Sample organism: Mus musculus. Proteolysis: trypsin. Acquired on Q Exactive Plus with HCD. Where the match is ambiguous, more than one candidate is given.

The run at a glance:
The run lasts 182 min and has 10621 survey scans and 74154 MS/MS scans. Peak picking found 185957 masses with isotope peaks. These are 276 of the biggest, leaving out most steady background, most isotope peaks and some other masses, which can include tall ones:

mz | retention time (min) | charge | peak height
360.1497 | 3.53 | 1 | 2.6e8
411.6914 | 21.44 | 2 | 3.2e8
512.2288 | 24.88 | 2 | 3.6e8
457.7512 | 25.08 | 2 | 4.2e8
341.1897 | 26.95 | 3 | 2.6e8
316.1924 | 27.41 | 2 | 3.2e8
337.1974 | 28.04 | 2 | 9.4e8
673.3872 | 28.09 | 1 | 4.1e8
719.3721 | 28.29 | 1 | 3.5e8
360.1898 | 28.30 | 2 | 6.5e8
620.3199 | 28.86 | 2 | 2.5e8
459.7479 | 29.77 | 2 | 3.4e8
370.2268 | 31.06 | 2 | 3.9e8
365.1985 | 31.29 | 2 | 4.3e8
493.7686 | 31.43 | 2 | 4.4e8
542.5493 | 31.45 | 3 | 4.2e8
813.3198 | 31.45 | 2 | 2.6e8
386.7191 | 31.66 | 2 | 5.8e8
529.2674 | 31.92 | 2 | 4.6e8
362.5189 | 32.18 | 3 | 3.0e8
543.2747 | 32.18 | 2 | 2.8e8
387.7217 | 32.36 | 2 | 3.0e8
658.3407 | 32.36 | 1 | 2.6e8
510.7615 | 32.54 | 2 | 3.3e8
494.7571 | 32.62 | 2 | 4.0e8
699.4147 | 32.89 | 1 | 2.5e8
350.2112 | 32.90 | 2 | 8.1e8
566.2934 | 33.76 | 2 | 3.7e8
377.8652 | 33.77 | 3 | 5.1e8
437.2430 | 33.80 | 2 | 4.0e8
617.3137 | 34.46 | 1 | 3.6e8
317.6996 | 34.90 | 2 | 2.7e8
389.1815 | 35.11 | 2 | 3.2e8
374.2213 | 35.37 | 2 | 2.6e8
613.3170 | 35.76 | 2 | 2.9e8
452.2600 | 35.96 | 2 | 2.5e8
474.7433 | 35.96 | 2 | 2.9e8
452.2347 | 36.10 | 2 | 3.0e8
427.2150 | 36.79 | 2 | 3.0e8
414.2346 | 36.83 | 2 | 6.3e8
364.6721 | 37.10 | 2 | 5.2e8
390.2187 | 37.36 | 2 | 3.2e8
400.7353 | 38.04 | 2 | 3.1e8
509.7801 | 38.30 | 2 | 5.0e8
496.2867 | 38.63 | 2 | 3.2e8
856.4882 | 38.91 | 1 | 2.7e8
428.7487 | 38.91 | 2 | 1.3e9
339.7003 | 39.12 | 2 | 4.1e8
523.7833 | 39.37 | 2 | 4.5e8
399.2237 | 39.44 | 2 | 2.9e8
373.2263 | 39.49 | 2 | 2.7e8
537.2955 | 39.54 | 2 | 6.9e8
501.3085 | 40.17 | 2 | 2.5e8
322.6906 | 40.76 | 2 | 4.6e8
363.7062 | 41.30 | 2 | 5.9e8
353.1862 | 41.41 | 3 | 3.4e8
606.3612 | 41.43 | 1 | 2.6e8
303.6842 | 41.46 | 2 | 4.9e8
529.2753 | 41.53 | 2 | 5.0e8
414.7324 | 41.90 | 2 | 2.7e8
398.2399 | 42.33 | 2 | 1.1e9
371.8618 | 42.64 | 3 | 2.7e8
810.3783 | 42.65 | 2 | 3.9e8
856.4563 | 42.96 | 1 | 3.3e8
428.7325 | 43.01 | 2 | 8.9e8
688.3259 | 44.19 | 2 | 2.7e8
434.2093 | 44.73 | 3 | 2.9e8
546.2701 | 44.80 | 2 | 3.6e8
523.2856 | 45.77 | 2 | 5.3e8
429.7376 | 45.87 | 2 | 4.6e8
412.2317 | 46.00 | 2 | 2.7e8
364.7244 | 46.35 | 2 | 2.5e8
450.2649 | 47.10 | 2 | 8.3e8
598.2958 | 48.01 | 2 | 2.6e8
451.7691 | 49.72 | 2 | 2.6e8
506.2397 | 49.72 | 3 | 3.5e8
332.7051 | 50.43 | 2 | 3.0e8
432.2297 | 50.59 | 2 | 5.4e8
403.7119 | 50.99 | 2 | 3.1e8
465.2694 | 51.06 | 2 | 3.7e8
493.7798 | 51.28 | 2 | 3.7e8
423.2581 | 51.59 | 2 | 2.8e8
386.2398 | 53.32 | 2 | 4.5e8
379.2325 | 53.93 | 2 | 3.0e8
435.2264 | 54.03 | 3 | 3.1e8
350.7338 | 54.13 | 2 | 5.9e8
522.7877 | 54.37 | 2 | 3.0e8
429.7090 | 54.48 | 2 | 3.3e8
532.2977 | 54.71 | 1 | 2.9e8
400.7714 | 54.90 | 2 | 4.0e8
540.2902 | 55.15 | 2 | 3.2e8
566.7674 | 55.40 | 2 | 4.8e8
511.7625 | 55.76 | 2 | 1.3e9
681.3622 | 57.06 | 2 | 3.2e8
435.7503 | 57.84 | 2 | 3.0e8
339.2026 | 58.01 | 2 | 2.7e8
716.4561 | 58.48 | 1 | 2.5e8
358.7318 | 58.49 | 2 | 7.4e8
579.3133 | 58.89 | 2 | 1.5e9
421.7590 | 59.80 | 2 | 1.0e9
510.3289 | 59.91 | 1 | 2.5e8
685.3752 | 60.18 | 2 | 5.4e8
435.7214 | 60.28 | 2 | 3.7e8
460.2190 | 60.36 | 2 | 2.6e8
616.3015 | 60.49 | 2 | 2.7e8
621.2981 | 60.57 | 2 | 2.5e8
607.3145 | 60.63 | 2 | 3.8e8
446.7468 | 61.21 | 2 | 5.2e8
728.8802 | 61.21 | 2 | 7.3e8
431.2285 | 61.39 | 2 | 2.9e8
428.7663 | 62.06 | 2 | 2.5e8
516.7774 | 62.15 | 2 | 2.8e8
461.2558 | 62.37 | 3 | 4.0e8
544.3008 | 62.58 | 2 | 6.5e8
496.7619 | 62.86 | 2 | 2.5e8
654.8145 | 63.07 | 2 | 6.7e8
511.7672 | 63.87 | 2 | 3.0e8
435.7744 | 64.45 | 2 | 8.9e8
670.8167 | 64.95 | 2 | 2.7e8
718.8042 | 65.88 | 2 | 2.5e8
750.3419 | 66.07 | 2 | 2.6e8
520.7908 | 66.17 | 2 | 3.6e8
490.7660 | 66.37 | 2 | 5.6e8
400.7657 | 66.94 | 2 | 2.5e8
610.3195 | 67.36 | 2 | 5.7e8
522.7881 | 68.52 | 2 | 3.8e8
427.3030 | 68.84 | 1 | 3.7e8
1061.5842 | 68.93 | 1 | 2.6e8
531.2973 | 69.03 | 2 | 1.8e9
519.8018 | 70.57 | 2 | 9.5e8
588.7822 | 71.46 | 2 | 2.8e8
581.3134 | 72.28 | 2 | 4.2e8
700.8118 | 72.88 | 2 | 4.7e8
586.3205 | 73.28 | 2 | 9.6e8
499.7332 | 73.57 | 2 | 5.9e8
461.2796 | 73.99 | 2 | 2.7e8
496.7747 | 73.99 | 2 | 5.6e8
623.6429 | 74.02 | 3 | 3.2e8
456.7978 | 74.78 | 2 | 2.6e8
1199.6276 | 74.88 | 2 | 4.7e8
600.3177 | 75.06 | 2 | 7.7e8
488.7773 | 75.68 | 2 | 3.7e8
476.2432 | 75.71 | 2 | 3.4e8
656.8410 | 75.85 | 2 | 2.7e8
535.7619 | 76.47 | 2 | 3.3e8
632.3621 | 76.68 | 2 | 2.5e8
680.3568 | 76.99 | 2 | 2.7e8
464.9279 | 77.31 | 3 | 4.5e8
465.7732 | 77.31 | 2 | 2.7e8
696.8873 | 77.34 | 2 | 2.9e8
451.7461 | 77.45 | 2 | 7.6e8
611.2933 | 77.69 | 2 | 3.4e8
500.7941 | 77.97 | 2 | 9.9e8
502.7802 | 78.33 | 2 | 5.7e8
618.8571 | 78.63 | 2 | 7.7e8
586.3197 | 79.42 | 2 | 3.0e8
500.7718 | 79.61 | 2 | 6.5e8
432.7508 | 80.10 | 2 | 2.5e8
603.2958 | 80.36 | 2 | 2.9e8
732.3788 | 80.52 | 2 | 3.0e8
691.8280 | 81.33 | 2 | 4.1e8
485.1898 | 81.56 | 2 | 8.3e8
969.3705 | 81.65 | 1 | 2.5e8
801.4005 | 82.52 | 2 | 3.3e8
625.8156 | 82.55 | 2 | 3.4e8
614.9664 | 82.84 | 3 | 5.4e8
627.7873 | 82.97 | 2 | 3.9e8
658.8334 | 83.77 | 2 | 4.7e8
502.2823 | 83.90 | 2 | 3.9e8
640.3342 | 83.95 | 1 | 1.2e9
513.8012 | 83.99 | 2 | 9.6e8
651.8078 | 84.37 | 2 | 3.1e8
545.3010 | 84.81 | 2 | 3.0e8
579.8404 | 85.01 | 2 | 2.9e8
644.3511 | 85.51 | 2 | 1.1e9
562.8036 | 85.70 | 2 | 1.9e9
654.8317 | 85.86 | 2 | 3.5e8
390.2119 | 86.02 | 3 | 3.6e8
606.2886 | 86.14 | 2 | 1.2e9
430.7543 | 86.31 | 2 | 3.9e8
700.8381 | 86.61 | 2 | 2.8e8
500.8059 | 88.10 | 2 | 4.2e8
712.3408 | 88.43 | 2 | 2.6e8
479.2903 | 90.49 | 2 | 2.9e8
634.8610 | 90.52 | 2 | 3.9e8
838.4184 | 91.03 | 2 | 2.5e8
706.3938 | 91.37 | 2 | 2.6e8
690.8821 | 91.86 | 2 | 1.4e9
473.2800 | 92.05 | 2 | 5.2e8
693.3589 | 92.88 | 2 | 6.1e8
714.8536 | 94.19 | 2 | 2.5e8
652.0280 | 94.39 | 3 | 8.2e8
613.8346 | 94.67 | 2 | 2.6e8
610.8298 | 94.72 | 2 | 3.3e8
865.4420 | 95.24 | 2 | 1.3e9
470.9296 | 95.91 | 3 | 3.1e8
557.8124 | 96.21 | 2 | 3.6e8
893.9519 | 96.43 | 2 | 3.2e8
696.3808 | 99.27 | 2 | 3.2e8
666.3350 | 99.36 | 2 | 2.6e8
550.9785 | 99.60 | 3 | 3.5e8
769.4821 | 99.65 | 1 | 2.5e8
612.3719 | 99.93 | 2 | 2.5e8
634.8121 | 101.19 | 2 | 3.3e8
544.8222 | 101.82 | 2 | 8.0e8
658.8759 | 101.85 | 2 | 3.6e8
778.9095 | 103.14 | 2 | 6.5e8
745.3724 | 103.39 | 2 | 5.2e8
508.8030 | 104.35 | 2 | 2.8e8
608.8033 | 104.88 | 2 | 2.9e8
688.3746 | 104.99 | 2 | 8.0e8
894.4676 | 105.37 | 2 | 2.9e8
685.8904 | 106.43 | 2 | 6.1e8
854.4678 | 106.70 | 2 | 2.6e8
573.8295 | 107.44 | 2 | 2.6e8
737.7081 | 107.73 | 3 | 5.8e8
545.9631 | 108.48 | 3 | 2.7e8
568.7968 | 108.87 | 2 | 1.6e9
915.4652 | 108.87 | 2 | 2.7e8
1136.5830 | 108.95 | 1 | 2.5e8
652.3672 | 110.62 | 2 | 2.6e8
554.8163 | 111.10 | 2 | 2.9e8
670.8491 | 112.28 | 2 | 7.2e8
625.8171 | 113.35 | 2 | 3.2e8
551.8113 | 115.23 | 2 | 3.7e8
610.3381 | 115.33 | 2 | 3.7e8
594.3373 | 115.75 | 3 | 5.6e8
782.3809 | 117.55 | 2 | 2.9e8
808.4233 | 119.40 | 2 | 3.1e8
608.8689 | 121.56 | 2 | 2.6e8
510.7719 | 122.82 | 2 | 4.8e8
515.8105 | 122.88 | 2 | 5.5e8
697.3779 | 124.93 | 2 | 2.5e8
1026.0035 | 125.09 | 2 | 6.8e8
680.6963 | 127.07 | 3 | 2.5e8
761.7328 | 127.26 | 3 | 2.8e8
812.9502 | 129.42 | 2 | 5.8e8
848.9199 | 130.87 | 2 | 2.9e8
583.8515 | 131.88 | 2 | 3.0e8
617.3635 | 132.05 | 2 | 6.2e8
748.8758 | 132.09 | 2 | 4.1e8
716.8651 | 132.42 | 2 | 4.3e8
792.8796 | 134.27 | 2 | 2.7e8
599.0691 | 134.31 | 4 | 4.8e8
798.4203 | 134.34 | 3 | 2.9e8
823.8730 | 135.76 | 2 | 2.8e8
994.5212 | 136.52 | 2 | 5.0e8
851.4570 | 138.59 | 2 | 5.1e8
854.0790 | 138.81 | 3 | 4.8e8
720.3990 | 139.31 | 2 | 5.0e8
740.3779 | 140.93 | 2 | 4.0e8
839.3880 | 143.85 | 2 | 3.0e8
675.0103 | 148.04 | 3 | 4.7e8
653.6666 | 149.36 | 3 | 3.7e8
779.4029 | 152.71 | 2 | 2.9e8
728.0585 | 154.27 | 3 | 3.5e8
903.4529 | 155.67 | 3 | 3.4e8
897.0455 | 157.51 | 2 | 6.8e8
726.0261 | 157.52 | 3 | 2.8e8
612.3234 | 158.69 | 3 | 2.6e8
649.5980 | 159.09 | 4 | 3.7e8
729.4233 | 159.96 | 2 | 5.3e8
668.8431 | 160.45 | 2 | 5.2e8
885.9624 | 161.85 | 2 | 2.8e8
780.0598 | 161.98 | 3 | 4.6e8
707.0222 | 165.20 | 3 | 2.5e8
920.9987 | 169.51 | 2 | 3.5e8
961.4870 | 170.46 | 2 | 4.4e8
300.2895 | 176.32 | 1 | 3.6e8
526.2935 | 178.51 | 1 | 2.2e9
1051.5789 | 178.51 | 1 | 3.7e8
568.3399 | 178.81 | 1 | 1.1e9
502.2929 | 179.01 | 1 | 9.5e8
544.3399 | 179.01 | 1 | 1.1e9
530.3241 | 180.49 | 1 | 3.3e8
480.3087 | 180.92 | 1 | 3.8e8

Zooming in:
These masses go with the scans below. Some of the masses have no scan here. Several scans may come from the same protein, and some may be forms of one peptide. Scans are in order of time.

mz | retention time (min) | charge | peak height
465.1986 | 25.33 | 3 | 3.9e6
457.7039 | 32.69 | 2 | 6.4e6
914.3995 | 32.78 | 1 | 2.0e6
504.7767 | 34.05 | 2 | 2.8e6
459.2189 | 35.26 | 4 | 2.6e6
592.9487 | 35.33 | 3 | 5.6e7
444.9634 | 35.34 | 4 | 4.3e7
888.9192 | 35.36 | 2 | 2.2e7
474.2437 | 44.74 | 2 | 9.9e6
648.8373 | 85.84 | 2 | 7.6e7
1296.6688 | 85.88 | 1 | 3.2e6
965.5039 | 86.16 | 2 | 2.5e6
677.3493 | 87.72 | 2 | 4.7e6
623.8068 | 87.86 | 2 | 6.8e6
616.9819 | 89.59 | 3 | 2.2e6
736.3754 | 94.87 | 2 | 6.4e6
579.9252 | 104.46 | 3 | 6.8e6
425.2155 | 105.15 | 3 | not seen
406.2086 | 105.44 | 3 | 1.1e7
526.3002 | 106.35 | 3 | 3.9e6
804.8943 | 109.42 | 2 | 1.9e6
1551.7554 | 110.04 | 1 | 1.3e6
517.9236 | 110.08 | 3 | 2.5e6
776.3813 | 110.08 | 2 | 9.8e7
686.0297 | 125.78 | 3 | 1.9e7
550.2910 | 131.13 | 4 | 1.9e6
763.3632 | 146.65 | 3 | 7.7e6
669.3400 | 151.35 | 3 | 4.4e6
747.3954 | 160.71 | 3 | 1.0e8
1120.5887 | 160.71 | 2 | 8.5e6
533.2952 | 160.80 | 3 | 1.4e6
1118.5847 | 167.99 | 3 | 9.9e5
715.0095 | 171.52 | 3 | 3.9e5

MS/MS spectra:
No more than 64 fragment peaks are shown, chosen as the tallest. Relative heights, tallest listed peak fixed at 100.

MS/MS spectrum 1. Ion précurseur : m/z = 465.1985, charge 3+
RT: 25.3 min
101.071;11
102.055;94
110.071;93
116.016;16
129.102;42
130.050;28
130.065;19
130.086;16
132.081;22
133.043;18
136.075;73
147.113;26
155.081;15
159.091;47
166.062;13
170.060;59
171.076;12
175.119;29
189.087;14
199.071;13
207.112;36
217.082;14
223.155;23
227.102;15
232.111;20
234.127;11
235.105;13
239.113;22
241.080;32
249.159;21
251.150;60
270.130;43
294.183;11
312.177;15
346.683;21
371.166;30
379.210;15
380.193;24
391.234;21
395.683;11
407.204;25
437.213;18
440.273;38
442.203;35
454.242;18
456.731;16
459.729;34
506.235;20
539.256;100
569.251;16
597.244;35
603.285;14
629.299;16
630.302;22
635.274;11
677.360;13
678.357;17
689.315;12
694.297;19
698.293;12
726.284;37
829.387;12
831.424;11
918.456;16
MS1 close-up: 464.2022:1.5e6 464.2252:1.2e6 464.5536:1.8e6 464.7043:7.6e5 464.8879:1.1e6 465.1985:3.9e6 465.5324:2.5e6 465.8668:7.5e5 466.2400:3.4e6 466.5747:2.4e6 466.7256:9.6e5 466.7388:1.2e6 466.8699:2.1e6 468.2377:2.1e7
Putative peptide: IHEGC[Carbamidomethyl]EEPATHN
Match probability: 98%
Matched peaks: 371.166 (y3), 442.203 (y4), 539.256 (y5), 270.130 (y5^2+), 251.150 (b2), 380.193 (b3), 437.213 (b4), 597.244 (b5), 726.284 (b6), 223.155 (a2), 569.251 (a5), 698.293 (a6), 407.204 (int PATH), 102.055 (immonium E), 110.071 (immonium H), 133.043 (immonium C(cam))

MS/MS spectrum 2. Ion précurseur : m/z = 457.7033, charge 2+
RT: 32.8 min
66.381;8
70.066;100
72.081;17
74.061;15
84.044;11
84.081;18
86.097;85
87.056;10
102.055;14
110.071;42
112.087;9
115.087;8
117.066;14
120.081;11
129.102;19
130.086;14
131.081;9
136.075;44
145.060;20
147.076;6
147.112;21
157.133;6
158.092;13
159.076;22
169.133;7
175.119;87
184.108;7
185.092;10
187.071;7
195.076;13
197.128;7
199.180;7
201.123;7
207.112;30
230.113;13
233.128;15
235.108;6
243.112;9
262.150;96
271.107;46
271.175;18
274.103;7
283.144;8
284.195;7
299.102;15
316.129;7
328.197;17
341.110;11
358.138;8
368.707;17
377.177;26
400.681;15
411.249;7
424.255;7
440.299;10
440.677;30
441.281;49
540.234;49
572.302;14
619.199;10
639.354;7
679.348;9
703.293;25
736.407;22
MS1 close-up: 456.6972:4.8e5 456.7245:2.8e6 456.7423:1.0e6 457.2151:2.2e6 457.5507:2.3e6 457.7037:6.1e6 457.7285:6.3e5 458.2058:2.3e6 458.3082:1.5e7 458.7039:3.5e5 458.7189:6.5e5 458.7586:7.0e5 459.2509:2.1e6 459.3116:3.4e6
Putative peptide: NPYYDSR
Match probability: 99%
Matched peaks: 175.119 (y1), 262.150 (y2), 377.177 (y3), 540.234 (y4), 400.681 (y6^2+), 158.092 (y1-NH3), 195.076 (b2-NH3), 358.138 (b3-NH3), 87.056 (a1), 184.108 (a2), 70.066 (immonium P), 112.087 (immonium R-NH3), 136.075 (immonium Y)

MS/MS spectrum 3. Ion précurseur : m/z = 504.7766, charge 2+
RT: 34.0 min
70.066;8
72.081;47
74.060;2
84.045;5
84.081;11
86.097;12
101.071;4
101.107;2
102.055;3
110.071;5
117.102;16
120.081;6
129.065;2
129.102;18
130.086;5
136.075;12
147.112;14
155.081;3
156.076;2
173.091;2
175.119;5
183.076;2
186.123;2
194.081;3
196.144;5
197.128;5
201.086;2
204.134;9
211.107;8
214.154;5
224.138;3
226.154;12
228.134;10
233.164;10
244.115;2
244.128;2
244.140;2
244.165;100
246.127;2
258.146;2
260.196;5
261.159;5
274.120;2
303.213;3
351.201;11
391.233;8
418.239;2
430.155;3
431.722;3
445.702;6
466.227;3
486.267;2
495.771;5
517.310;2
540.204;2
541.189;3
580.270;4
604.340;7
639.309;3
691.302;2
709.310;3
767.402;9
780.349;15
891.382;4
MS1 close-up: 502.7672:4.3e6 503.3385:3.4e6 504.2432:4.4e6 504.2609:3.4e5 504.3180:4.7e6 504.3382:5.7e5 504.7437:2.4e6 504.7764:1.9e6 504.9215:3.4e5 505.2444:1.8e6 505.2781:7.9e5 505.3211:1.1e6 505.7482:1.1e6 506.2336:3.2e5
Putative peptide: QLYSVDRK
Match probability: 95%
Matched peaks: 147.112 (y1), 303.213 (y2), 418.239 (y3), 517.310 (y4), 604.340 (y5), 767.402 (y6), 431.722 (b7^2+), 129.102 (y1-H2O), 130.086 (y1-NH3), 224.138 (b2-H2O), 101.071 (a1), 214.154 (a2), 495.771 (p-H2O^2+), 72.081 (immonium V), 84.045 (immonium Q-NH3), 84.081 (immonium K-NH3), 86.097 (immonium L/I), 101.107 (immonium K), 136.075 (immonium Y)

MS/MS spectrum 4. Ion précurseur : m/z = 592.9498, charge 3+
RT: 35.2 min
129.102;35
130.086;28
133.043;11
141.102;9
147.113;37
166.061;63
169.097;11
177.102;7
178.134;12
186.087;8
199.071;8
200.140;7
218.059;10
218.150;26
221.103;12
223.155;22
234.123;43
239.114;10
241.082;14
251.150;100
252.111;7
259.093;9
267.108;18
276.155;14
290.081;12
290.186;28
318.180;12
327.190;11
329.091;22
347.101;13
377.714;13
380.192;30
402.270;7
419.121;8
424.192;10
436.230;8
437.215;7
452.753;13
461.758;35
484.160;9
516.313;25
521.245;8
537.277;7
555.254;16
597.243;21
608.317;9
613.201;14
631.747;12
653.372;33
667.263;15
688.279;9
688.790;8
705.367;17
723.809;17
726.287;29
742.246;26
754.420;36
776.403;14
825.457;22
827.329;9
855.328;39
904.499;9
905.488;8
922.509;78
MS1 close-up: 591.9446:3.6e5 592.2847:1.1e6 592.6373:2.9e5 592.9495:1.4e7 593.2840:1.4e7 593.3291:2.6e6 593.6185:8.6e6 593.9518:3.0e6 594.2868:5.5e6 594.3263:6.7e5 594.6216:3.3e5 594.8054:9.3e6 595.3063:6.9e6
Compared with scan 1, the neutral mass is about 383.25 Da heavier. Shared peaks include scan 1's b2, b3, b4, b5 and b6. Moved by the same mass, divided by the ion's charge: that scan's y3 to 754.420 (y7 here), y4 to 825.457 (y8 here), y5 to 922.509 (y9 here), y5^2+ to 461.758 (y9^2+ here).
Putative peptide: IHEGC[Carbamidomethyl]EEPATHNALAK
Match probability: 99%
Matched peaks: 147.113 (y1), 218.150 (y2), 402.270 (y4), 516.313 (y5), 653.372 (y6), 327.190 (y6^2+), 754.420 (y7), 377.714 (y7^2+), 825.457 (y8), 922.509 (y9), 461.758 (y9^2+), 555.254 (y15^3+), 251.150 (b2), 380.192 (b3), 437.215 (b4), 597.243 (b5), 726.287 (b6), 855.328 (b7), 723.809 (b13^2+), 129.102 (y1-H2O), 130.086 (y1-NH3), 200.140 (y2-H2O), 904.499 (y9-H2O), 905.488 (y9-NH3), 452.753 (y9-H2O^2+), 223.155 (a2), 827.329 (a7), 141.102 (int PA-CO), 169.097 (int PA), 186.087 (int NA), 218.059 (int GC[Carbamidomethyl]), 221.103 (int TH-H2O), 239.114 (int TH), 241.082 (int EE-H2O), 259.093 (int EE), 267.108 (int HE), 290.081 (int C[Carbamidomethyl]E), 329.091 (int EGC[Carbamidomethyl]-H2O), 347.101 (int EGC[Carbamidomethyl]), 419.121 (int C[Carbamidomethyl]EE), 424.192 (int ATHN), 436.230 (int HNAL), 484.160 (int HEGC[Carbamidomethyl]), 521.245 (int PATHN), 133.043 (immonium C(cam))

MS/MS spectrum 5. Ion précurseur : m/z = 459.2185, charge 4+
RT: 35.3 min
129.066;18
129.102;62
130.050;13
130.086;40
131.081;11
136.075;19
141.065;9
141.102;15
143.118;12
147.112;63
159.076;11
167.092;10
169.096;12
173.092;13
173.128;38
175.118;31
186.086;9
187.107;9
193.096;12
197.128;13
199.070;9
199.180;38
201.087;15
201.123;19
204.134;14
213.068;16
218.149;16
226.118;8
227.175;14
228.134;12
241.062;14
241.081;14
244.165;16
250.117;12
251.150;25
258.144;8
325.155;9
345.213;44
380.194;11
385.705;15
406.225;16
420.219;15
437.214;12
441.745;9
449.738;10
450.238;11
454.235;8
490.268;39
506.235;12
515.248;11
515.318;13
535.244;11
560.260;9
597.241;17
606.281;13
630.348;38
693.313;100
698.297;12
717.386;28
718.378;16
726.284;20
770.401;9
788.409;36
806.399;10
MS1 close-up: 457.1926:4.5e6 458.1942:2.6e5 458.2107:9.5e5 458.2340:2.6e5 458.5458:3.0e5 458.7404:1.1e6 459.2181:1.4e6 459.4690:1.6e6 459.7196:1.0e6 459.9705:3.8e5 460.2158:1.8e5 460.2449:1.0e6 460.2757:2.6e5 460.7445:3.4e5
Against scan 4, this peptide measures about 57.02 Da heavier. Shared peaks include scan 4's b2, b3, b4, b5, b6, y1 and y2. Shifted by that mass, divided by the ion's charge: that scan's y7^2+ to 406.225, y9^2+ to 490.268.
Putative peptide: IHEGC[Carbamidomethyl]EEPATH[Carbamidomethyl]NALAK
Match probability: 70%
Alternatives: something else (prob. 30%)
Matched peaks: 147.112 (y1), 218.149 (y2), 406.225 (y7^2+), 441.745 (y8^2+), 490.268 (y9^2+), 251.150 (b2), 380.194 (b3), 437.214 (b4), 597.241 (b5), 726.284 (b6), 129.102 (y1-H2O), 130.086 (y1-NH3), 201.123 (y2-NH3)

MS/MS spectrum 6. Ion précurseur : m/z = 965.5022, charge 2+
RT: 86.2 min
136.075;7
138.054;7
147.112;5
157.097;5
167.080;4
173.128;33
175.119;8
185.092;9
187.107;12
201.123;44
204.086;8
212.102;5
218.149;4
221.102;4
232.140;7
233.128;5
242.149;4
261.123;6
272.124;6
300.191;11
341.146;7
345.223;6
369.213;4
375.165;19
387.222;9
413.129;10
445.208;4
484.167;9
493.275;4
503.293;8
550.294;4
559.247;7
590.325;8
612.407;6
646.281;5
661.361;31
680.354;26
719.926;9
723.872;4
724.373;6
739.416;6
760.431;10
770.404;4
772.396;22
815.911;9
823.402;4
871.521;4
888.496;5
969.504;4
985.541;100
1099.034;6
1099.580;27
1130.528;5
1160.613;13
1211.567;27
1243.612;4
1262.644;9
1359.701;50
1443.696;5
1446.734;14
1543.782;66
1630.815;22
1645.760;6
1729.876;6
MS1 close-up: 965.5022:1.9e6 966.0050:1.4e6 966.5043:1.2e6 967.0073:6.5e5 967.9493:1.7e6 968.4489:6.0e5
Putative peptide: TVVSPSPYNPQVASGTLGR
Match probability: 99%
Matched peaks: 175.119 (y1), 232.140 (y2), 345.223 (y3), 503.293 (y5), 590.325 (y6), 661.361 (y7), 760.431 (y8), 888.496 (y9), 985.541 (y10), 493.275 (y10^2+), 1099.580 (y11), 550.294 (y11^2+), 1262.644 (y12), 1359.701 (y13), 680.354 (y13^2+), 1446.734 (y14), 723.872 (y14^2+), 1543.782 (y15), 772.396 (y15^2+), 1630.815 (y16), 815.911 (y16^2+), 1729.876 (y17), 201.123 (b2), 300.191 (b3), 387.222 (b4), 369.213 (b4-H2O), 173.128 (a2), 157.097 (int SP-CO), 167.080 (int SP-H2O), 185.092 (int SP), 187.107 (int VS), 212.102 (int NP), 233.128 (int PY-CO), 261.123 (int PY), 272.124 (int SPS), 375.165 (int PYN), 445.208 (int PSPY), 559.247 (int PSPYN), 136.075 (immonium Y), 724.373 (y14^2+ 13C)

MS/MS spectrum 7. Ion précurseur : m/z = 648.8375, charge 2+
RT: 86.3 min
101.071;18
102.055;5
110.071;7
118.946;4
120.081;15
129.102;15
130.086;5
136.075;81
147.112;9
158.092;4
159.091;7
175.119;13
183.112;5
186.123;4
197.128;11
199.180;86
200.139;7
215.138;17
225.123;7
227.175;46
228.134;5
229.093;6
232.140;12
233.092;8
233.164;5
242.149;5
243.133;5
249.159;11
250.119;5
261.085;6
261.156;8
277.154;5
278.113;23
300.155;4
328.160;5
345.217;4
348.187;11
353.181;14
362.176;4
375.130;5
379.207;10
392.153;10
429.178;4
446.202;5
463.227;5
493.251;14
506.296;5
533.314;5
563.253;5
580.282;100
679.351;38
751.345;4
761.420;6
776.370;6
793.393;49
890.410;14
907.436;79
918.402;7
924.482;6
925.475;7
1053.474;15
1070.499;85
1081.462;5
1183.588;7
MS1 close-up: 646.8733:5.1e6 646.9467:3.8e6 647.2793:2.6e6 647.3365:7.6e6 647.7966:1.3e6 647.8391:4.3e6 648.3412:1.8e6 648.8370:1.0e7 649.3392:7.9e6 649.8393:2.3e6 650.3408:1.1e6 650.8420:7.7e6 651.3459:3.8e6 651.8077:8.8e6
Putative peptide: LLYNNVSNFGR
Match probability: 99%
Matched peaks: 175.119 (y1), 232.140 (y2), 379.207 (y3), 493.251 (y4), 580.282 (y5), 679.351 (y6), 793.393 (y7), 907.436 (y8), 1070.499 (y9), 1183.588 (y10), 227.175 (b2), 158.092 (y1-NH3), 563.253 (y5-NH3), 776.370 (y7-NH3), 890.410 (y8-NH3), 1053.474 (y9-NH3), 199.180 (a2), 229.093 (int NN), 249.159 (int LY-CO), 250.119 (int YN-CO), 277.154 (int LY), 278.113 (int YN), 328.160 (int NNV), 392.153 (int YNN), 120.081 (immonium F), 136.075 (immonium Y)

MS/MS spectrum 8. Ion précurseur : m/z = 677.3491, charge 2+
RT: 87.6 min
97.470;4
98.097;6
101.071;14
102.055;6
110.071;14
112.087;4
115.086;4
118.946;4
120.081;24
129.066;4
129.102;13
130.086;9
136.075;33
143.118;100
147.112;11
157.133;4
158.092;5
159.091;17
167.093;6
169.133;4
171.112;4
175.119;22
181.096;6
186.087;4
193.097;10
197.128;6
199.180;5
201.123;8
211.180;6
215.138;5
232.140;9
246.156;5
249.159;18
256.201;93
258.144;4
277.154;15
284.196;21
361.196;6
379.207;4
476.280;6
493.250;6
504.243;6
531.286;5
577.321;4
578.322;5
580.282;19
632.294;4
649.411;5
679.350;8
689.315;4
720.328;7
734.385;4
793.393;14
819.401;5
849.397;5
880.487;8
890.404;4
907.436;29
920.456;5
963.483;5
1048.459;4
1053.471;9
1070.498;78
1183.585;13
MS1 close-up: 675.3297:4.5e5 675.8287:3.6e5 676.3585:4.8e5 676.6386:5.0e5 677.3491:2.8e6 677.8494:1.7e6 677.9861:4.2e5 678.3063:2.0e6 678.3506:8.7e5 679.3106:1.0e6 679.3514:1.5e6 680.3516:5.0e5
Against scan 7, the neutral mass is about 57.02 Da heavier. Shared peaks include that scan's y3, y4, y5, y6, y7, y8, y9 and y10. Moved by the same mass: that scan's b2 to 284.196.
Putative peptide: [Carbamidomethyl]-LLYNNVSNFGR
Match probability: 80%
Alternatives: something else (prob. 20%)
Matched peaks: 175.119 (y1), 232.140 (y2), 379.207 (y3), 493.250 (y4), 580.282 (y5), 679.350 (y6), 793.393 (y7), 907.436 (y8), 1070.498 (y9), 1183.585 (y10), 171.112 (b1), 284.196 (b2), 158.092 (y1-NH3), 361.196 (y3-H2O), 890.404 (y8-NH3), 1053.471 (y9-NH3), 143.118 (a1), 256.201 (a2), 249.159 (int LY-CO), 277.154 (int LY), 112.087 (immonium R-NH3), 120.081 (immonium F), 136.075 (immonium Y)

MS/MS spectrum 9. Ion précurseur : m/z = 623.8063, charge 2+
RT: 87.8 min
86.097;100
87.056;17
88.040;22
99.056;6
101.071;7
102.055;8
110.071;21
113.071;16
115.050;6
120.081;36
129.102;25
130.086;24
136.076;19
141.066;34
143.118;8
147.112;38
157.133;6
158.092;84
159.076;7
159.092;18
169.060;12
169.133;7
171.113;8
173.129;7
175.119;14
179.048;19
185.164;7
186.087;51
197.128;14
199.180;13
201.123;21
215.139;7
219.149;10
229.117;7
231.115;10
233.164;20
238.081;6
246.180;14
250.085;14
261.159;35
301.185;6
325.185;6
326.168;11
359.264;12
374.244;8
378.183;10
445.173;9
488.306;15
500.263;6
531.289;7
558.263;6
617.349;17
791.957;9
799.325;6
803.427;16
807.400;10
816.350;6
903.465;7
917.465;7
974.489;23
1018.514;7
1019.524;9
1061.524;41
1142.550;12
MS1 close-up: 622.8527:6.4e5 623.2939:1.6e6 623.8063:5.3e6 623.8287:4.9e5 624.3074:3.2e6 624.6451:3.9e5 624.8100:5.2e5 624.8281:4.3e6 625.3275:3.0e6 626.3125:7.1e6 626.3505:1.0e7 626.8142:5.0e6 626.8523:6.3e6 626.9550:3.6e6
Putative peptide: NASGNWEELVK
Match probability: 99%
Matched peaks: 147.112 (y1), 246.180 (y2), 359.264 (y3), 488.306 (y4), 617.349 (y5), 803.427 (y6), 917.465 (y7), 974.489 (y8), 1061.524 (y9), 186.087 (b2), 129.102 (y1-H2O), 130.086 (y1-NH3), 169.060 (b2-NH3), 87.056 (a1), 158.092 (a2), 141.066 (int AS-H2O), 159.076 (int AS), 445.173 (int WEE), 86.097 (immonium L/I), 102.055 (immonium E), 159.092 (immonium W)

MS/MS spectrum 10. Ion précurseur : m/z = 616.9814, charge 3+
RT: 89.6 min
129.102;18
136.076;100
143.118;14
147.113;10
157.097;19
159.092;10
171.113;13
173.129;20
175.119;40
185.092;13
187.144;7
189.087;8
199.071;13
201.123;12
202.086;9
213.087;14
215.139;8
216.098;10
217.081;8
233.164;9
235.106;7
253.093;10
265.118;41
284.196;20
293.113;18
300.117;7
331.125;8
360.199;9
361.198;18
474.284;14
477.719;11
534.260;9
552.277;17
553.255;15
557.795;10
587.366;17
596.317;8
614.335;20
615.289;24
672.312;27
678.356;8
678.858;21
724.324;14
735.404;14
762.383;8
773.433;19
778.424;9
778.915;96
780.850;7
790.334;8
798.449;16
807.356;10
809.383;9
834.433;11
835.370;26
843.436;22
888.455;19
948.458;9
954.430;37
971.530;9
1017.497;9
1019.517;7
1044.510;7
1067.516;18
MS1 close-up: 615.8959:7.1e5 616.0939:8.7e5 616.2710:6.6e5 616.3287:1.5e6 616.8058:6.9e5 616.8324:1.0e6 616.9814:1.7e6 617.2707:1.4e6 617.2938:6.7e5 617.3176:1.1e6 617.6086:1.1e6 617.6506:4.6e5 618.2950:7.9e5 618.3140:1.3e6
Putative peptide: YESLELC[Carbamidomethyl]RPVLQ[Deamidated]QGR
Match probability: 90%
Matched peaks: 175.119 (y1), 360.199 (y3), 798.449 (y7), 557.795 (y9^2+), 614.335 (y10^2+), 678.858 (y11^2+), 735.404 (y12^2+), 778.915 (y13^2+), 843.436 (y14^2+), 293.113 (b2), 834.433 (y14-H2O^2+), 265.118 (a2), 136.076 (immonium Y)

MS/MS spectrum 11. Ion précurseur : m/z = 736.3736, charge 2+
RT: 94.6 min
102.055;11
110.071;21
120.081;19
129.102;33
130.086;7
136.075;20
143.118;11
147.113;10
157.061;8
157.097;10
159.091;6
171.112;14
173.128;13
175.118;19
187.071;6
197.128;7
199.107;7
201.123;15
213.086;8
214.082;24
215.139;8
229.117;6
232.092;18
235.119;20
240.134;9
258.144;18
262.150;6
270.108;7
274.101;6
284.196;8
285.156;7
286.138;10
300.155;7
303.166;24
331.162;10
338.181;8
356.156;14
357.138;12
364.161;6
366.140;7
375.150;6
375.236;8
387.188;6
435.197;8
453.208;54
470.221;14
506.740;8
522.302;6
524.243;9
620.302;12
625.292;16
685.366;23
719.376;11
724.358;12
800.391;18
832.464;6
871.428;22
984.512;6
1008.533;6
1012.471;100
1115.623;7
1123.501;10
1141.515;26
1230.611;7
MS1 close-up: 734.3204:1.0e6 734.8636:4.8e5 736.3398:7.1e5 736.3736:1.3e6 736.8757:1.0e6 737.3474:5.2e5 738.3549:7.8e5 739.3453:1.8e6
Putative peptide: ISGETIFVTAPHEA
Match probability: 99%
Matched peaks: 356.156 (y3), 453.208 (y4), 524.243 (y5), 625.292 (y6), 724.358 (y7), 871.428 (y8), 984.512 (y9), 201.123 (b2), 258.144 (b3), 387.188 (b4), 435.197 (y4-H2O), 240.134 (b3-H2O), 470.221 (b5-H2O), 173.128 (a2), 274.101 (int SGE), 364.161 (int PHE), 375.150 (int SGET), 102.055 (immonium E), 110.071 (immonium H), 120.081 (immonium F)

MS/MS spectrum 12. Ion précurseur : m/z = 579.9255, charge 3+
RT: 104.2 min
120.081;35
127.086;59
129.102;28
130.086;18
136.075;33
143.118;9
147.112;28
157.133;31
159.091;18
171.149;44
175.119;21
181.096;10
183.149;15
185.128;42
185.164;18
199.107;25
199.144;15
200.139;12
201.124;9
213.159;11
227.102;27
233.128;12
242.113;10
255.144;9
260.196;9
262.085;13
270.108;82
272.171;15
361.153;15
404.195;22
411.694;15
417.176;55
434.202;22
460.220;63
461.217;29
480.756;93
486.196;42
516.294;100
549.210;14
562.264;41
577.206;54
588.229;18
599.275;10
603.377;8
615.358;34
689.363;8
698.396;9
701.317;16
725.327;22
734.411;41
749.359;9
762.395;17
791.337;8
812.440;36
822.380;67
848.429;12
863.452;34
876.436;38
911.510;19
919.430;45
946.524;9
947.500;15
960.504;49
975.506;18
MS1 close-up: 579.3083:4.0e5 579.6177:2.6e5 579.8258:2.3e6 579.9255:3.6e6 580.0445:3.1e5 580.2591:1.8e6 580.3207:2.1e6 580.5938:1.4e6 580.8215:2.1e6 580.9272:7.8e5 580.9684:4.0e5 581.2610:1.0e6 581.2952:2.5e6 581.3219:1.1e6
Putative peptide: not identified

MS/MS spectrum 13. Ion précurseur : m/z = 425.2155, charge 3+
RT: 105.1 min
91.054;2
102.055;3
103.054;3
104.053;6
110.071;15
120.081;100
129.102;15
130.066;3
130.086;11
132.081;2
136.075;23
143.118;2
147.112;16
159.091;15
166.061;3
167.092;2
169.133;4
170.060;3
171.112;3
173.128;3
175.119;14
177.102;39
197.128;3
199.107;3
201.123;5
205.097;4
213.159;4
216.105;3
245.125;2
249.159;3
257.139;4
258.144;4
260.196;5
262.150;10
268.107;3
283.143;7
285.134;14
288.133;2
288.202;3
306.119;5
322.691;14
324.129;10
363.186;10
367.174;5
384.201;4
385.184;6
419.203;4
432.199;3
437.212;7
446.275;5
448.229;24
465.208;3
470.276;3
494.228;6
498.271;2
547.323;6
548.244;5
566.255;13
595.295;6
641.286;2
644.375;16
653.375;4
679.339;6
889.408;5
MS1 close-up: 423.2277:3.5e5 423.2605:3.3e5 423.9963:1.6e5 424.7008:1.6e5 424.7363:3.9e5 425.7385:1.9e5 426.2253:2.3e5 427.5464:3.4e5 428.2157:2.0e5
Putative peptide: EH[Carbamidomethyl]LELFWSR
Match probability: 45%
Alternatives: [Carbamidomethyl]-EHLELFWSR (prob. 25%); something else (prob. 30%)
Matched peaks, taking the likeliest candidate: 175.119 (y1), 262.150 (y2), 448.229 (y3), 595.295 (y4), 324.129 (b2), 437.212 (b3), 566.255 (b4), 679.339 (b5), 245.125 (y2-NH3), 216.105 (y3-NH3^2+), 306.119 (b2-H2O), 419.203 (b3-H2O), 548.244 (b4-H2O), 102.055 (a1), 110.071 (immonium H), 120.081 (immonium F), 159.091 (immonium W)

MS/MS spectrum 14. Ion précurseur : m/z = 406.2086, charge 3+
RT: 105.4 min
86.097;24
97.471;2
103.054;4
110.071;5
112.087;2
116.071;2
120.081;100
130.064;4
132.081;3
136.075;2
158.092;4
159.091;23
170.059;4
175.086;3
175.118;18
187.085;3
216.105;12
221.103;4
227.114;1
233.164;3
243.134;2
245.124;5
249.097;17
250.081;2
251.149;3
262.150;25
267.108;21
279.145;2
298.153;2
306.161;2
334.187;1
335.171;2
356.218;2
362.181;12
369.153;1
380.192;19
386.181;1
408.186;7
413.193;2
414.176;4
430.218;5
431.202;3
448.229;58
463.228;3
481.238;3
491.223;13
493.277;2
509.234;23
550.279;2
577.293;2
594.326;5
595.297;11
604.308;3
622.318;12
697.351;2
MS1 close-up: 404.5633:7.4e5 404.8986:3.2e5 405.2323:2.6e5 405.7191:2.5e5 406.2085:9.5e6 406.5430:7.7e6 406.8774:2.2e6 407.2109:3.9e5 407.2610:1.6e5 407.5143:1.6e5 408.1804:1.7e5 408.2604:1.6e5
Putative peptide: EHLELFWSR
Match probability: 99%
Matched peaks: 175.118 (y1), 262.150 (y2), 448.229 (y3), 595.297 (y4), 298.153 (y4^2+), 267.108 (b2), 380.192 (b3), 509.234 (b4), 622.318 (b5), 158.092 (y1-NH3), 245.124 (y2-NH3), 430.218 (y3-H2O), 431.202 (y3-NH3), 216.105 (y3-NH3^2+), 249.097 (b2-H2O), 362.181 (b3-H2O), 491.223 (b4-H2O), 604.308 (b5-H2O), 481.238 (a4), 594.326 (a5), 243.134 (int LE), 251.149 (int HL), 356.218 (int LEL), 493.277 (int HLEL), 86.097 (immonium L/I), 110.071 (immonium H), 112.087 (immonium R-NH3), 120.081 (immonium F), 159.091 (immonium W)

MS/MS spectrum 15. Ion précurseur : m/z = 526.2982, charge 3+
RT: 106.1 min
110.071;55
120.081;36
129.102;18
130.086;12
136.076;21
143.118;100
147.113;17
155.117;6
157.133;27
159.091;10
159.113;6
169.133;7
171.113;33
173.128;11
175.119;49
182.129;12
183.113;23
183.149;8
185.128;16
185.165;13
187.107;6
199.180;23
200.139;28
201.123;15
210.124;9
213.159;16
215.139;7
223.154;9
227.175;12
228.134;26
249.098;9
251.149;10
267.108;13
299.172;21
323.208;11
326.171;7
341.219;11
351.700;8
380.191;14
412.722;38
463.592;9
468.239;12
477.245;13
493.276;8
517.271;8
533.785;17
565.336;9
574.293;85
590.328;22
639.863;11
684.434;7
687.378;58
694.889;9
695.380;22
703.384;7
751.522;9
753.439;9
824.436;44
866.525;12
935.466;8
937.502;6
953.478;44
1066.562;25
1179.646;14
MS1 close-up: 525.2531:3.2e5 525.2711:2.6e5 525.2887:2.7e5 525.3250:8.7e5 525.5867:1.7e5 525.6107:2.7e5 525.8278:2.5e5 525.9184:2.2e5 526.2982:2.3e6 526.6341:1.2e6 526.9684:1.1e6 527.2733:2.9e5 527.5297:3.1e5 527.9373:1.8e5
Putative peptide: AVQVLIEHIGNLDR
Match probability: 99%
Matched peaks: 175.119 (y1), 517.271 (y4), 574.293 (y5), 687.378 (y6), 824.436 (y7), 412.722 (y7^2+), 953.478 (y8), 477.245 (y8^2+), 1066.562 (y9), 533.785 (y9^2+), 1179.646 (y10), 590.328 (y10^2+), 639.863 (y11^2+), 171.113 (b2), 299.172 (b3), 935.466 (y8-H2O), 468.239 (y8-H2O^2+), 694.889 (y12-H2O^2+), 695.380 (y12-NH3^2+), 143.118 (a2), 185.165 (int VL-CO), 199.180 (int LI-CO), 200.139 (int VQ-CO), 213.159 (int VL), 223.154 (int HI-CO), 227.175 (int LI), 228.134 (int VQ), 249.098 (int EH-H2O), 251.149 (int HI), 267.108 (int EH), 341.219 (int QVL), 380.191 (int IEH), 493.276 (int LIEH), 110.071 (immonium H)

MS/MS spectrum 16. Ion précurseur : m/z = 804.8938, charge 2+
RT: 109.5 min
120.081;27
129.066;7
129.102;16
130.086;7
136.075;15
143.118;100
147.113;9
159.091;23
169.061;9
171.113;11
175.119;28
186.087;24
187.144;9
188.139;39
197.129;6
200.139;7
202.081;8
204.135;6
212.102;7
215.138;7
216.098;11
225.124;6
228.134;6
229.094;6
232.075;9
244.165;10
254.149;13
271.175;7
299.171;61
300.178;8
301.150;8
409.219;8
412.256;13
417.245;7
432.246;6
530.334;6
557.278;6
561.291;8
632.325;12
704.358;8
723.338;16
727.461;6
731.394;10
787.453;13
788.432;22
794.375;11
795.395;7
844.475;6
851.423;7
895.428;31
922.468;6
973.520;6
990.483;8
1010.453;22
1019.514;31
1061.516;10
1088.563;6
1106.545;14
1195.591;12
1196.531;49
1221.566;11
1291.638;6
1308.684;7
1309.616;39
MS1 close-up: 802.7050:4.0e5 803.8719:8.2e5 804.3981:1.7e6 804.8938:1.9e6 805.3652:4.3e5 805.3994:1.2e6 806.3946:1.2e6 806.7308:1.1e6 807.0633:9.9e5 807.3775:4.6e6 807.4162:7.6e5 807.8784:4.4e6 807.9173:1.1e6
Putative peptide: GQFSTDELVAEVE[Carbamidomethyl]K
Match probability: 35%
Alternatives: something else (prob. 65%)
Matched peaks: 147.113 (y1), 432.246 (y3), 561.291 (y4), 632.325 (y5), 731.394 (y6), 844.475 (y7), 973.520 (y8), 1088.563 (y9), 186.087 (b2), 129.102 (y1-H2O), 130.086 (y1-NH3), 169.061 (b2-NH3), 120.081 (immonium F)

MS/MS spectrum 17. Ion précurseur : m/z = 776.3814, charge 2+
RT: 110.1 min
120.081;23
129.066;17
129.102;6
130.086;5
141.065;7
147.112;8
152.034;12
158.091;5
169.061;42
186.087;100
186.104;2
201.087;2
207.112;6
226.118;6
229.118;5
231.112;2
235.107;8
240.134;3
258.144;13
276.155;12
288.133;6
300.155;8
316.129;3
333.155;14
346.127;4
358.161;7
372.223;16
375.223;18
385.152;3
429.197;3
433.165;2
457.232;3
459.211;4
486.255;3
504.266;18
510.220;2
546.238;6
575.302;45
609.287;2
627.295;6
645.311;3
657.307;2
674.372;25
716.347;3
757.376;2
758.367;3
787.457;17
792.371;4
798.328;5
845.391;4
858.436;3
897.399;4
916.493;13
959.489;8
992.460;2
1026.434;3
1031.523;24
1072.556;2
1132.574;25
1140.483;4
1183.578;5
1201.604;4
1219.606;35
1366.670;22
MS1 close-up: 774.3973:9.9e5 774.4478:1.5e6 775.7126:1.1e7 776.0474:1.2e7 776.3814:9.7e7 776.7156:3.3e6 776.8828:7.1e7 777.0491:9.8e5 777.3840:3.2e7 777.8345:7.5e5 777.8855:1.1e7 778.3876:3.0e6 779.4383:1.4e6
Putative peptide: GQFSTDELVAEVEK
Match probability: 99%
Matched peaks: 147.112 (y1), 276.155 (y2), 375.223 (y3), 504.266 (y4), 575.302 (y5), 674.372 (y6), 787.457 (y7), 916.493 (y8), 1031.523 (y9), 1132.574 (y10), 1219.606 (y11), 1366.670 (y12), 186.087 (b2), 333.155 (b3), 129.102 (y1-H2O), 130.086 (y1-NH3), 258.144 (y2-H2O), 486.255 (y4-H2O), 169.061 (b2-NH3), 316.129 (b3-NH3), 158.091 (a2), 201.087 (int AE), 207.112 (int FS-CO), 229.118 (int EV), 235.107 (int FS), 300.155 (int VAE), 358.161 (int DEL), 429.197 (int AEVE), 457.232 (int DELV), 459.211 (int TDEL), 120.081 (immonium F)

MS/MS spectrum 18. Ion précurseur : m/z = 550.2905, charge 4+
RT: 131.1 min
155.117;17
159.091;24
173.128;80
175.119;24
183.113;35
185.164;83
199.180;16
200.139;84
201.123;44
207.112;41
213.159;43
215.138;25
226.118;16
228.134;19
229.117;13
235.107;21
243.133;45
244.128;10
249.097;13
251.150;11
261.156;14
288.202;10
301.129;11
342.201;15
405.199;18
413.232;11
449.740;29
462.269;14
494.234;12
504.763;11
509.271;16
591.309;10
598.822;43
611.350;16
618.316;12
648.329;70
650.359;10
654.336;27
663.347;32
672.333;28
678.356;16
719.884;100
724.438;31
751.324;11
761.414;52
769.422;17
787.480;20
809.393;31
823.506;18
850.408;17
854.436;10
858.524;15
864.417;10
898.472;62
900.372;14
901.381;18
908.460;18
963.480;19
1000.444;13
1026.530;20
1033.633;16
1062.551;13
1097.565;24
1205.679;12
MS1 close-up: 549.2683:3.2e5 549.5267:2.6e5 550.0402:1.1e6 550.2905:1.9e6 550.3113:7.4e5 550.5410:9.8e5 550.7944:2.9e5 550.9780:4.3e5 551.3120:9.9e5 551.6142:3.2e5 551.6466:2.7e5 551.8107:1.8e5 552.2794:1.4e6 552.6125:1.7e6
Putative peptide: NLVEQHIQDIVVHYTFNK picked at isotope +1
Match probability: 80%
Alternatives: something else (prob. 20%)
Matched peaks: 261.156 (y2), 509.271 (y4), 672.333 (y5), 809.393 (y6), 405.199 (y6^2+), 908.460 (y7), 228.134 (b2), 244.128 (y2-NH3), 200.139 (a2)

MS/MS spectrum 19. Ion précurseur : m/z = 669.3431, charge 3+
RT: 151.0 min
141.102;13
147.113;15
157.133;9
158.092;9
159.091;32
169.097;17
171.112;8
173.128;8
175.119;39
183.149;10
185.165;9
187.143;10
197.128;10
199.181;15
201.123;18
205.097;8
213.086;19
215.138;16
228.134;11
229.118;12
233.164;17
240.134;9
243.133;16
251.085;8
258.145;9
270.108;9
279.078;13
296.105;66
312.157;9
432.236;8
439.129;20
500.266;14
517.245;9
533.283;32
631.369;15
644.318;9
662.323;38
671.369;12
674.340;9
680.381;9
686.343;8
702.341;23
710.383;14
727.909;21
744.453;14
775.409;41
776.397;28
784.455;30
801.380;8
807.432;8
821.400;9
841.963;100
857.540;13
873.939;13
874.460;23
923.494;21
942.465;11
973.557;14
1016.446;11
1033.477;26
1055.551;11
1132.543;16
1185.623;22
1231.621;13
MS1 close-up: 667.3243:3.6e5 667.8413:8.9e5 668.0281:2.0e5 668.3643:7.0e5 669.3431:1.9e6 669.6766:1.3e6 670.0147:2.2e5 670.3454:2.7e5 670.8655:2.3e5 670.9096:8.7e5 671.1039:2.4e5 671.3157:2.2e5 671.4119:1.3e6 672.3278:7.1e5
Putative peptide: C[Carbamidomethyl]YDLLRPDVVLETAWR
Match probability: 99%
Matched peaks: 175.119 (y1), 432.236 (y3), 533.283 (y4), 662.323 (y5), 775.409 (y6), 973.557 (y8), 1185.623 (y10), 671.369 (y11^2+), 727.909 (y12^2+), 784.455 (y13^2+), 841.963 (y14^2+), 923.494 (y15^2+), 439.129 (b3), 821.400 (b6), 1033.477 (b8), 517.245 (b8^2+), 1132.543 (b9), 1231.621 (b10), 158.092 (y1-NH3), 644.318 (y5-H2O), 1016.446 (b8-NH3), 296.105 (a2), 201.123 (int DL-CO), 213.086 (int PD), 215.138 (int LE-CO), 229.118 (int DL), 243.133 (int LE), 312.157 (int PDV), 159.091 (immonium W)

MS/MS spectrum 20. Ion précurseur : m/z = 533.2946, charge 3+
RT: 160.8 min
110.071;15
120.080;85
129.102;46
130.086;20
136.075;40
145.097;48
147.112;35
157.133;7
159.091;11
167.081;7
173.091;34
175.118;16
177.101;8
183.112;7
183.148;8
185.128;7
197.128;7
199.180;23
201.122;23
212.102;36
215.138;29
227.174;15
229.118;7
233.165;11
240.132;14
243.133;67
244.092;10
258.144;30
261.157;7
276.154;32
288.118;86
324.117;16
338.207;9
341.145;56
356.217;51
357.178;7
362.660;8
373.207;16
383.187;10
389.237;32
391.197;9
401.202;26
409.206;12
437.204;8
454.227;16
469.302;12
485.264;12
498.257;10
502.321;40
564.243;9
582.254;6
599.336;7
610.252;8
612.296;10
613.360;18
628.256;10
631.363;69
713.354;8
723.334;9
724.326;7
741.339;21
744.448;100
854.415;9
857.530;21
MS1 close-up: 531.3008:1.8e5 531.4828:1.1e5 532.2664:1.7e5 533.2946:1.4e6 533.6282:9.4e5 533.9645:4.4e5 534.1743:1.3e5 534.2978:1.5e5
Putative peptide: TADLPNELIELLEK
Match probability: 99%
Matched peaks: 147.112 (y1), 276.154 (y2), 389.237 (y3), 502.321 (y4), 631.363 (y5), 744.448 (y6), 857.530 (y7), 599.336 (y10^2+), 173.091 (b2), 288.118 (b3), 401.202 (b4), 498.257 (b5), 612.296 (b6), 741.339 (b7), 854.415 (b8), 129.102 (y1-H2O), 130.086 (y1-NH3), 258.144 (y2-H2O), 383.187 (b4-H2O), 723.334 (b7-H2O), 145.097 (a2), 373.207 (a4), 199.180 (int LI-CO), 201.122 (int DL-CO), 212.102 (int PN), 215.138 (int EL-CO), 227.174 (int LI), 229.118 (int DL), 243.133 (int EL), 244.092 (int NE), 338.207 (int ELI-H2O), 341.145 (int PNE), 356.217 (int ELI), 357.178 (int NEL), 454.227 (int LPNE), 469.302 (int LIEL)

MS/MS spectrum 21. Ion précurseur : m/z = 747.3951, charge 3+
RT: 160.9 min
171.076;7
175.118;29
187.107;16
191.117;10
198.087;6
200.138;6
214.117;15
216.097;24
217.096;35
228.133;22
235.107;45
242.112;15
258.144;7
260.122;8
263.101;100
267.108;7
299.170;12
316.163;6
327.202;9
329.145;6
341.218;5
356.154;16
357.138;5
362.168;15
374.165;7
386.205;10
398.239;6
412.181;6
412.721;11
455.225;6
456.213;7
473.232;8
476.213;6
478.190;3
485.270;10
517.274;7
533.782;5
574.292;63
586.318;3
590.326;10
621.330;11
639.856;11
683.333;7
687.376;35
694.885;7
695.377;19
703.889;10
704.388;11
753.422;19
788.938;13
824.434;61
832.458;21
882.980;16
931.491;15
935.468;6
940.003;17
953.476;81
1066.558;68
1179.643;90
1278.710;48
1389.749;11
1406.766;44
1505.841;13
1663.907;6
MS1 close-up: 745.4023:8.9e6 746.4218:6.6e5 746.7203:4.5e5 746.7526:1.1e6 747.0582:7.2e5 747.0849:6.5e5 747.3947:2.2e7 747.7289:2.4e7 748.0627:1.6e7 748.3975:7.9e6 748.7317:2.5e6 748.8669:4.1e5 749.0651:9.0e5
Relative to scan 15, the neutral mass is about 663.29 Da heavier. Shared peaks include scan 15's y7, y7^2+, y8, y9, y9^2+, y10, y10^2+ and y11^2+.
Putative peptide: FDVNTSAVQVLIEHIGNLDR
Match probability: 99%
Matched peaks: 175.118 (y1), 517.274 (y4), 574.292 (y5), 687.376 (y6), 824.434 (y7), 412.721 (y7^2+), 953.476 (y8), 1066.558 (y9), 533.782 (y9^2+), 1179.643 (y10), 590.326 (y10^2+), 1278.710 (y11), 639.856 (y11^2+), 1406.766 (y12), 703.889 (y12^2+), 1505.841 (y13), 753.422 (y13^2+), 788.938 (y14^2+), 1663.907 (y15), 832.458 (y15^2+), 882.980 (y16^2+), 940.003 (y17^2+), 263.101 (b2), 362.168 (b3), 476.213 (b4), 386.205 (y3-NH3), 935.468 (y8-H2O), 1389.749 (y12-NH3), 694.885 (y12-H2O^2+), 695.377 (y12-NH3^2+), 931.491 (y17-NH3^2+), 235.107 (a2), 198.087 (int NT-H2O), 200.138 (int VQ-CO), 214.117 (int VN), 216.097 (int NT), 228.133 (int VQ), 242.112 (int TSA-H2O), 258.144 (int SAV), 260.122 (int TSA), 267.108 (int EH), 299.170 (int AVQ), 327.202 (int VQV), 329.145 (int DVN), 341.218 (int QVL), 374.165 (int NTSA), 398.239 (int AVQV), 704.388 (y12^2+ 13C)

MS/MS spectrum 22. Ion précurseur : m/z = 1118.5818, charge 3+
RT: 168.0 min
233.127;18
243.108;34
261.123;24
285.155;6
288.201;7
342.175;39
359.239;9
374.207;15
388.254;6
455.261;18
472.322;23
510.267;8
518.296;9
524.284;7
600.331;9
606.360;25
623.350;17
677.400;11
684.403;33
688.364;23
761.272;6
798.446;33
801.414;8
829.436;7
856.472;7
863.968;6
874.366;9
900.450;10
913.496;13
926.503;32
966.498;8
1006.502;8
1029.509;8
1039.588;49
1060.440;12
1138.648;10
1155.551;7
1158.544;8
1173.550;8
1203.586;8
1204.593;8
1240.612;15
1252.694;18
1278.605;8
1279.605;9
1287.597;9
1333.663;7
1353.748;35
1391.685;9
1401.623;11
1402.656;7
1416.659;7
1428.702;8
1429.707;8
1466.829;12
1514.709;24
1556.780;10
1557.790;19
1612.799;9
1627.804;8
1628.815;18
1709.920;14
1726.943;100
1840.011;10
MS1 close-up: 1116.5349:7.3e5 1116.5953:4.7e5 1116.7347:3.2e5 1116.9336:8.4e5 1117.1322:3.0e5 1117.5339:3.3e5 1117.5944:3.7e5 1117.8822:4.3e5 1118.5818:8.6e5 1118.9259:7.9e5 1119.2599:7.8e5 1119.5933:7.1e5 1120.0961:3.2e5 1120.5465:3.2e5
Putative peptide: [Carbamidomethyl]-GQVLSVC[Carbamidomethyl]VEEENIIPYITNVLQNPDLALR
Match probability: 70%
Alternatives: something else (prob. 30%)
Matched peaks: 288.201 (y2), 359.239 (y3), 472.322 (y4), 684.403 (y6), 798.446 (y7), 926.503 (y8), 1039.588 (y9), 1138.648 (y10), 1252.694 (y11), 1353.748 (y12), 1466.829 (y13), 1726.943 (y15), 863.968 (y15^2+), 1840.011 (y16), 243.108 (b2), 342.175 (b3), 455.261 (b4), 900.450 (b8), 1029.509 (b9), 1158.544 (b10), 1287.597 (b11), 1401.623 (b12), 1514.709 (b13), 1627.804 (b14), 1709.920 (y15-NH3), 524.284 (b5-H2O), 623.350 (b6-H2O), 233.127 (int PY-CO), 261.123 (int PY), 374.207 (int IPY), 688.364 (int PYITNV)

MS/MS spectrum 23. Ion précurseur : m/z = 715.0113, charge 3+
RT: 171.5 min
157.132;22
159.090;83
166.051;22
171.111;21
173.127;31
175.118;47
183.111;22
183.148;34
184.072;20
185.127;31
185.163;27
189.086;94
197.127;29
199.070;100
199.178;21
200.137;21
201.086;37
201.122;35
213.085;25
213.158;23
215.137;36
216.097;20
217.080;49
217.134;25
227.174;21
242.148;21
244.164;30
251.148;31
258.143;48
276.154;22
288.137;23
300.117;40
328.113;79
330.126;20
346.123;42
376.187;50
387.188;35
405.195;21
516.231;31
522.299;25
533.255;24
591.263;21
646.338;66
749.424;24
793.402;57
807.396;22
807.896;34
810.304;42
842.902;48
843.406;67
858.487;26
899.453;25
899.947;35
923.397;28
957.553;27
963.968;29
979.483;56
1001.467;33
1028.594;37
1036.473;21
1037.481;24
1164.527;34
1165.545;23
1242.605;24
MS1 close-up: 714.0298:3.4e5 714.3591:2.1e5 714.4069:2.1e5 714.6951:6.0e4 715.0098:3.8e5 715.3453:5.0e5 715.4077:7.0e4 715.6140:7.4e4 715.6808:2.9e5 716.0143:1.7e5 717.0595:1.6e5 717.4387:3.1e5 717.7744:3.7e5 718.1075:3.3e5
Putative peptide: DTELAEELLQWFLQEEK and a sodium ion in place of a proton (+21.982 Da), position not fixed by the fragments
Match probability: 90%
Matched peaks: 276.154 (y2), 405.195 (y3), 533.255 (y4), 646.338 (y5), 793.402 (y6), 979.483 (y7), 807.396 (y12^2+), 842.902 (y13^2+), 899.453 (y14^2+), 963.968 (y15^2+), 217.080 (b2), 346.123 (b3), 810.304 (b7), 923.397 (b8), 1036.473 (b9), 1164.527 (b10), 258.143 (y2-H2O), 387.188 (y3-H2O), 516.231 (y4-NH3), 199.070 (b2-H2O), 328.113 (b3-H2O), 189.086 (a2), 157.132 (int LA-CO), 185.127 (int LA), 199.178 (int LL-CO), 201.086 (int AE), 227.174 (int LL), 242.148 (int LQ), 159.090 (immonium W), 807.896 (y12^2+ 13C), 843.406 (y13^2+ 13C), 1037.481 (b9 13C)

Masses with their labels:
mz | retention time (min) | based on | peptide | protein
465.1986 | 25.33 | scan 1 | IHEGC[Carbamidomethyl]EEPATHN | Cltc
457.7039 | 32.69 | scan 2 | NPYYDSR | Cltc
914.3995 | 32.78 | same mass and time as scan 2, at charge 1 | NPYYDSR | Cltc
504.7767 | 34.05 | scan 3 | QLYSVDRK | Cltc
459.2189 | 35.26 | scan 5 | IHEGC[Carbamidomethyl]EEPATH[Carbamidomethyl]NALAK (uncertain) | Cltc, if the peptide is right
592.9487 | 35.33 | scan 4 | IHEGC[Carbamidomethyl]EEPATHNALAK | Cltc
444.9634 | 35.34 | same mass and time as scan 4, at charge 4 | IHEGC[Carbamidomethyl]EEPATHNALAK | Cltc
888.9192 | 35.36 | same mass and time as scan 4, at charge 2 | IHEGC[Carbamidomethyl]EEPATHNALAK | Cltc
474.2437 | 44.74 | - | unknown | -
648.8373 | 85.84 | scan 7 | LLYNNVSNFGR | Cltc
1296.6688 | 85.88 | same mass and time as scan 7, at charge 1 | LLYNNVSNFGR | Cltc
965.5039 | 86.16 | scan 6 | TVVSPSPYNPQVASGTLGR | Ank3
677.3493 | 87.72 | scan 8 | [Carbamidomethyl]-LLYNNVSNFGR (uncertain) | Cltc, if the peptide is right
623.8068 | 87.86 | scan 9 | NASGNWEELVK | Cltc
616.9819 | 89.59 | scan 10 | YESLELC[Carbamidomethyl]RPVLQ[Deamidated]QGR | Cltc
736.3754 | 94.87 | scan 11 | ISGETIFVTAPHEA | Cltc
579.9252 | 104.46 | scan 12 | unknown | -
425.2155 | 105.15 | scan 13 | EH[Carbamidomethyl]LELFWSR (only a guess) | Cltc, if the peptide is right
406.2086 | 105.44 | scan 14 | EHLELFWSR | Cltc
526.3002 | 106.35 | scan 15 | AVQVLIEHIGNLDR | Cltc
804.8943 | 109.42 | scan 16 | GQFSTDELVAEVE[Carbamidomethyl]K (only a guess) | Cltc, if the peptide is right
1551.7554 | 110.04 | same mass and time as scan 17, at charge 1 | GQFSTDELVAEVEK | Cltc
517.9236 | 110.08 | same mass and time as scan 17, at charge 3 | GQFSTDELVAEVEK | Cltc
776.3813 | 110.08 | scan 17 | GQFSTDELVAEVEK | Cltc
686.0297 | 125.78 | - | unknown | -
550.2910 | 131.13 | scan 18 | NLVEQHIQDIVVHYTFNK picked at isotope +1 (uncertain) | Rpn1, if the peptide is right
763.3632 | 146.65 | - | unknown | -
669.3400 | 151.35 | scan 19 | C[Carbamidomethyl]YDLLRPDVVLETAWR | Cltc
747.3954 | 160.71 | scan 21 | FDVNTSAVQVLIEHIGNLDR | Cltc
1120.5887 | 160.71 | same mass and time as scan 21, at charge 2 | FDVNTSAVQVLIEHIGNLDR | Cltc
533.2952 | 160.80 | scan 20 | TADLPNELIELLEK | Cltc
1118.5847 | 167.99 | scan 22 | [Carbamidomethyl]-GQVLSVC[Carbamidomethyl]VEEENIIPYITNVLQNPDLALR (uncertain) | Cltc, if the peptide is right
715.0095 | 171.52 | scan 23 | DTELAEELLQWFLQEEK, carrying a sodium ion in place of a proton (+21.982 Da) at an undetermined site | Cltc

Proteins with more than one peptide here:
- Scans 1, 2, 3, 4, 7, 9, 10, 11, 14, 15, 17, 19, 20, 21 and 23: 15 peptides of Clathrin heavy chain 1 (Cltc, Q68FD5). These scans cover residues 182-189, 298-311, 430-444, 838-851, 866-881, 897-903, 997-1010, 1075-1094, 1145-1155, 1216-1226, 1334-1342, 1546-1562 and 1573-1588 of its 1675 residues. Scans 5, 8, 13, 16 and 22 may belong here too.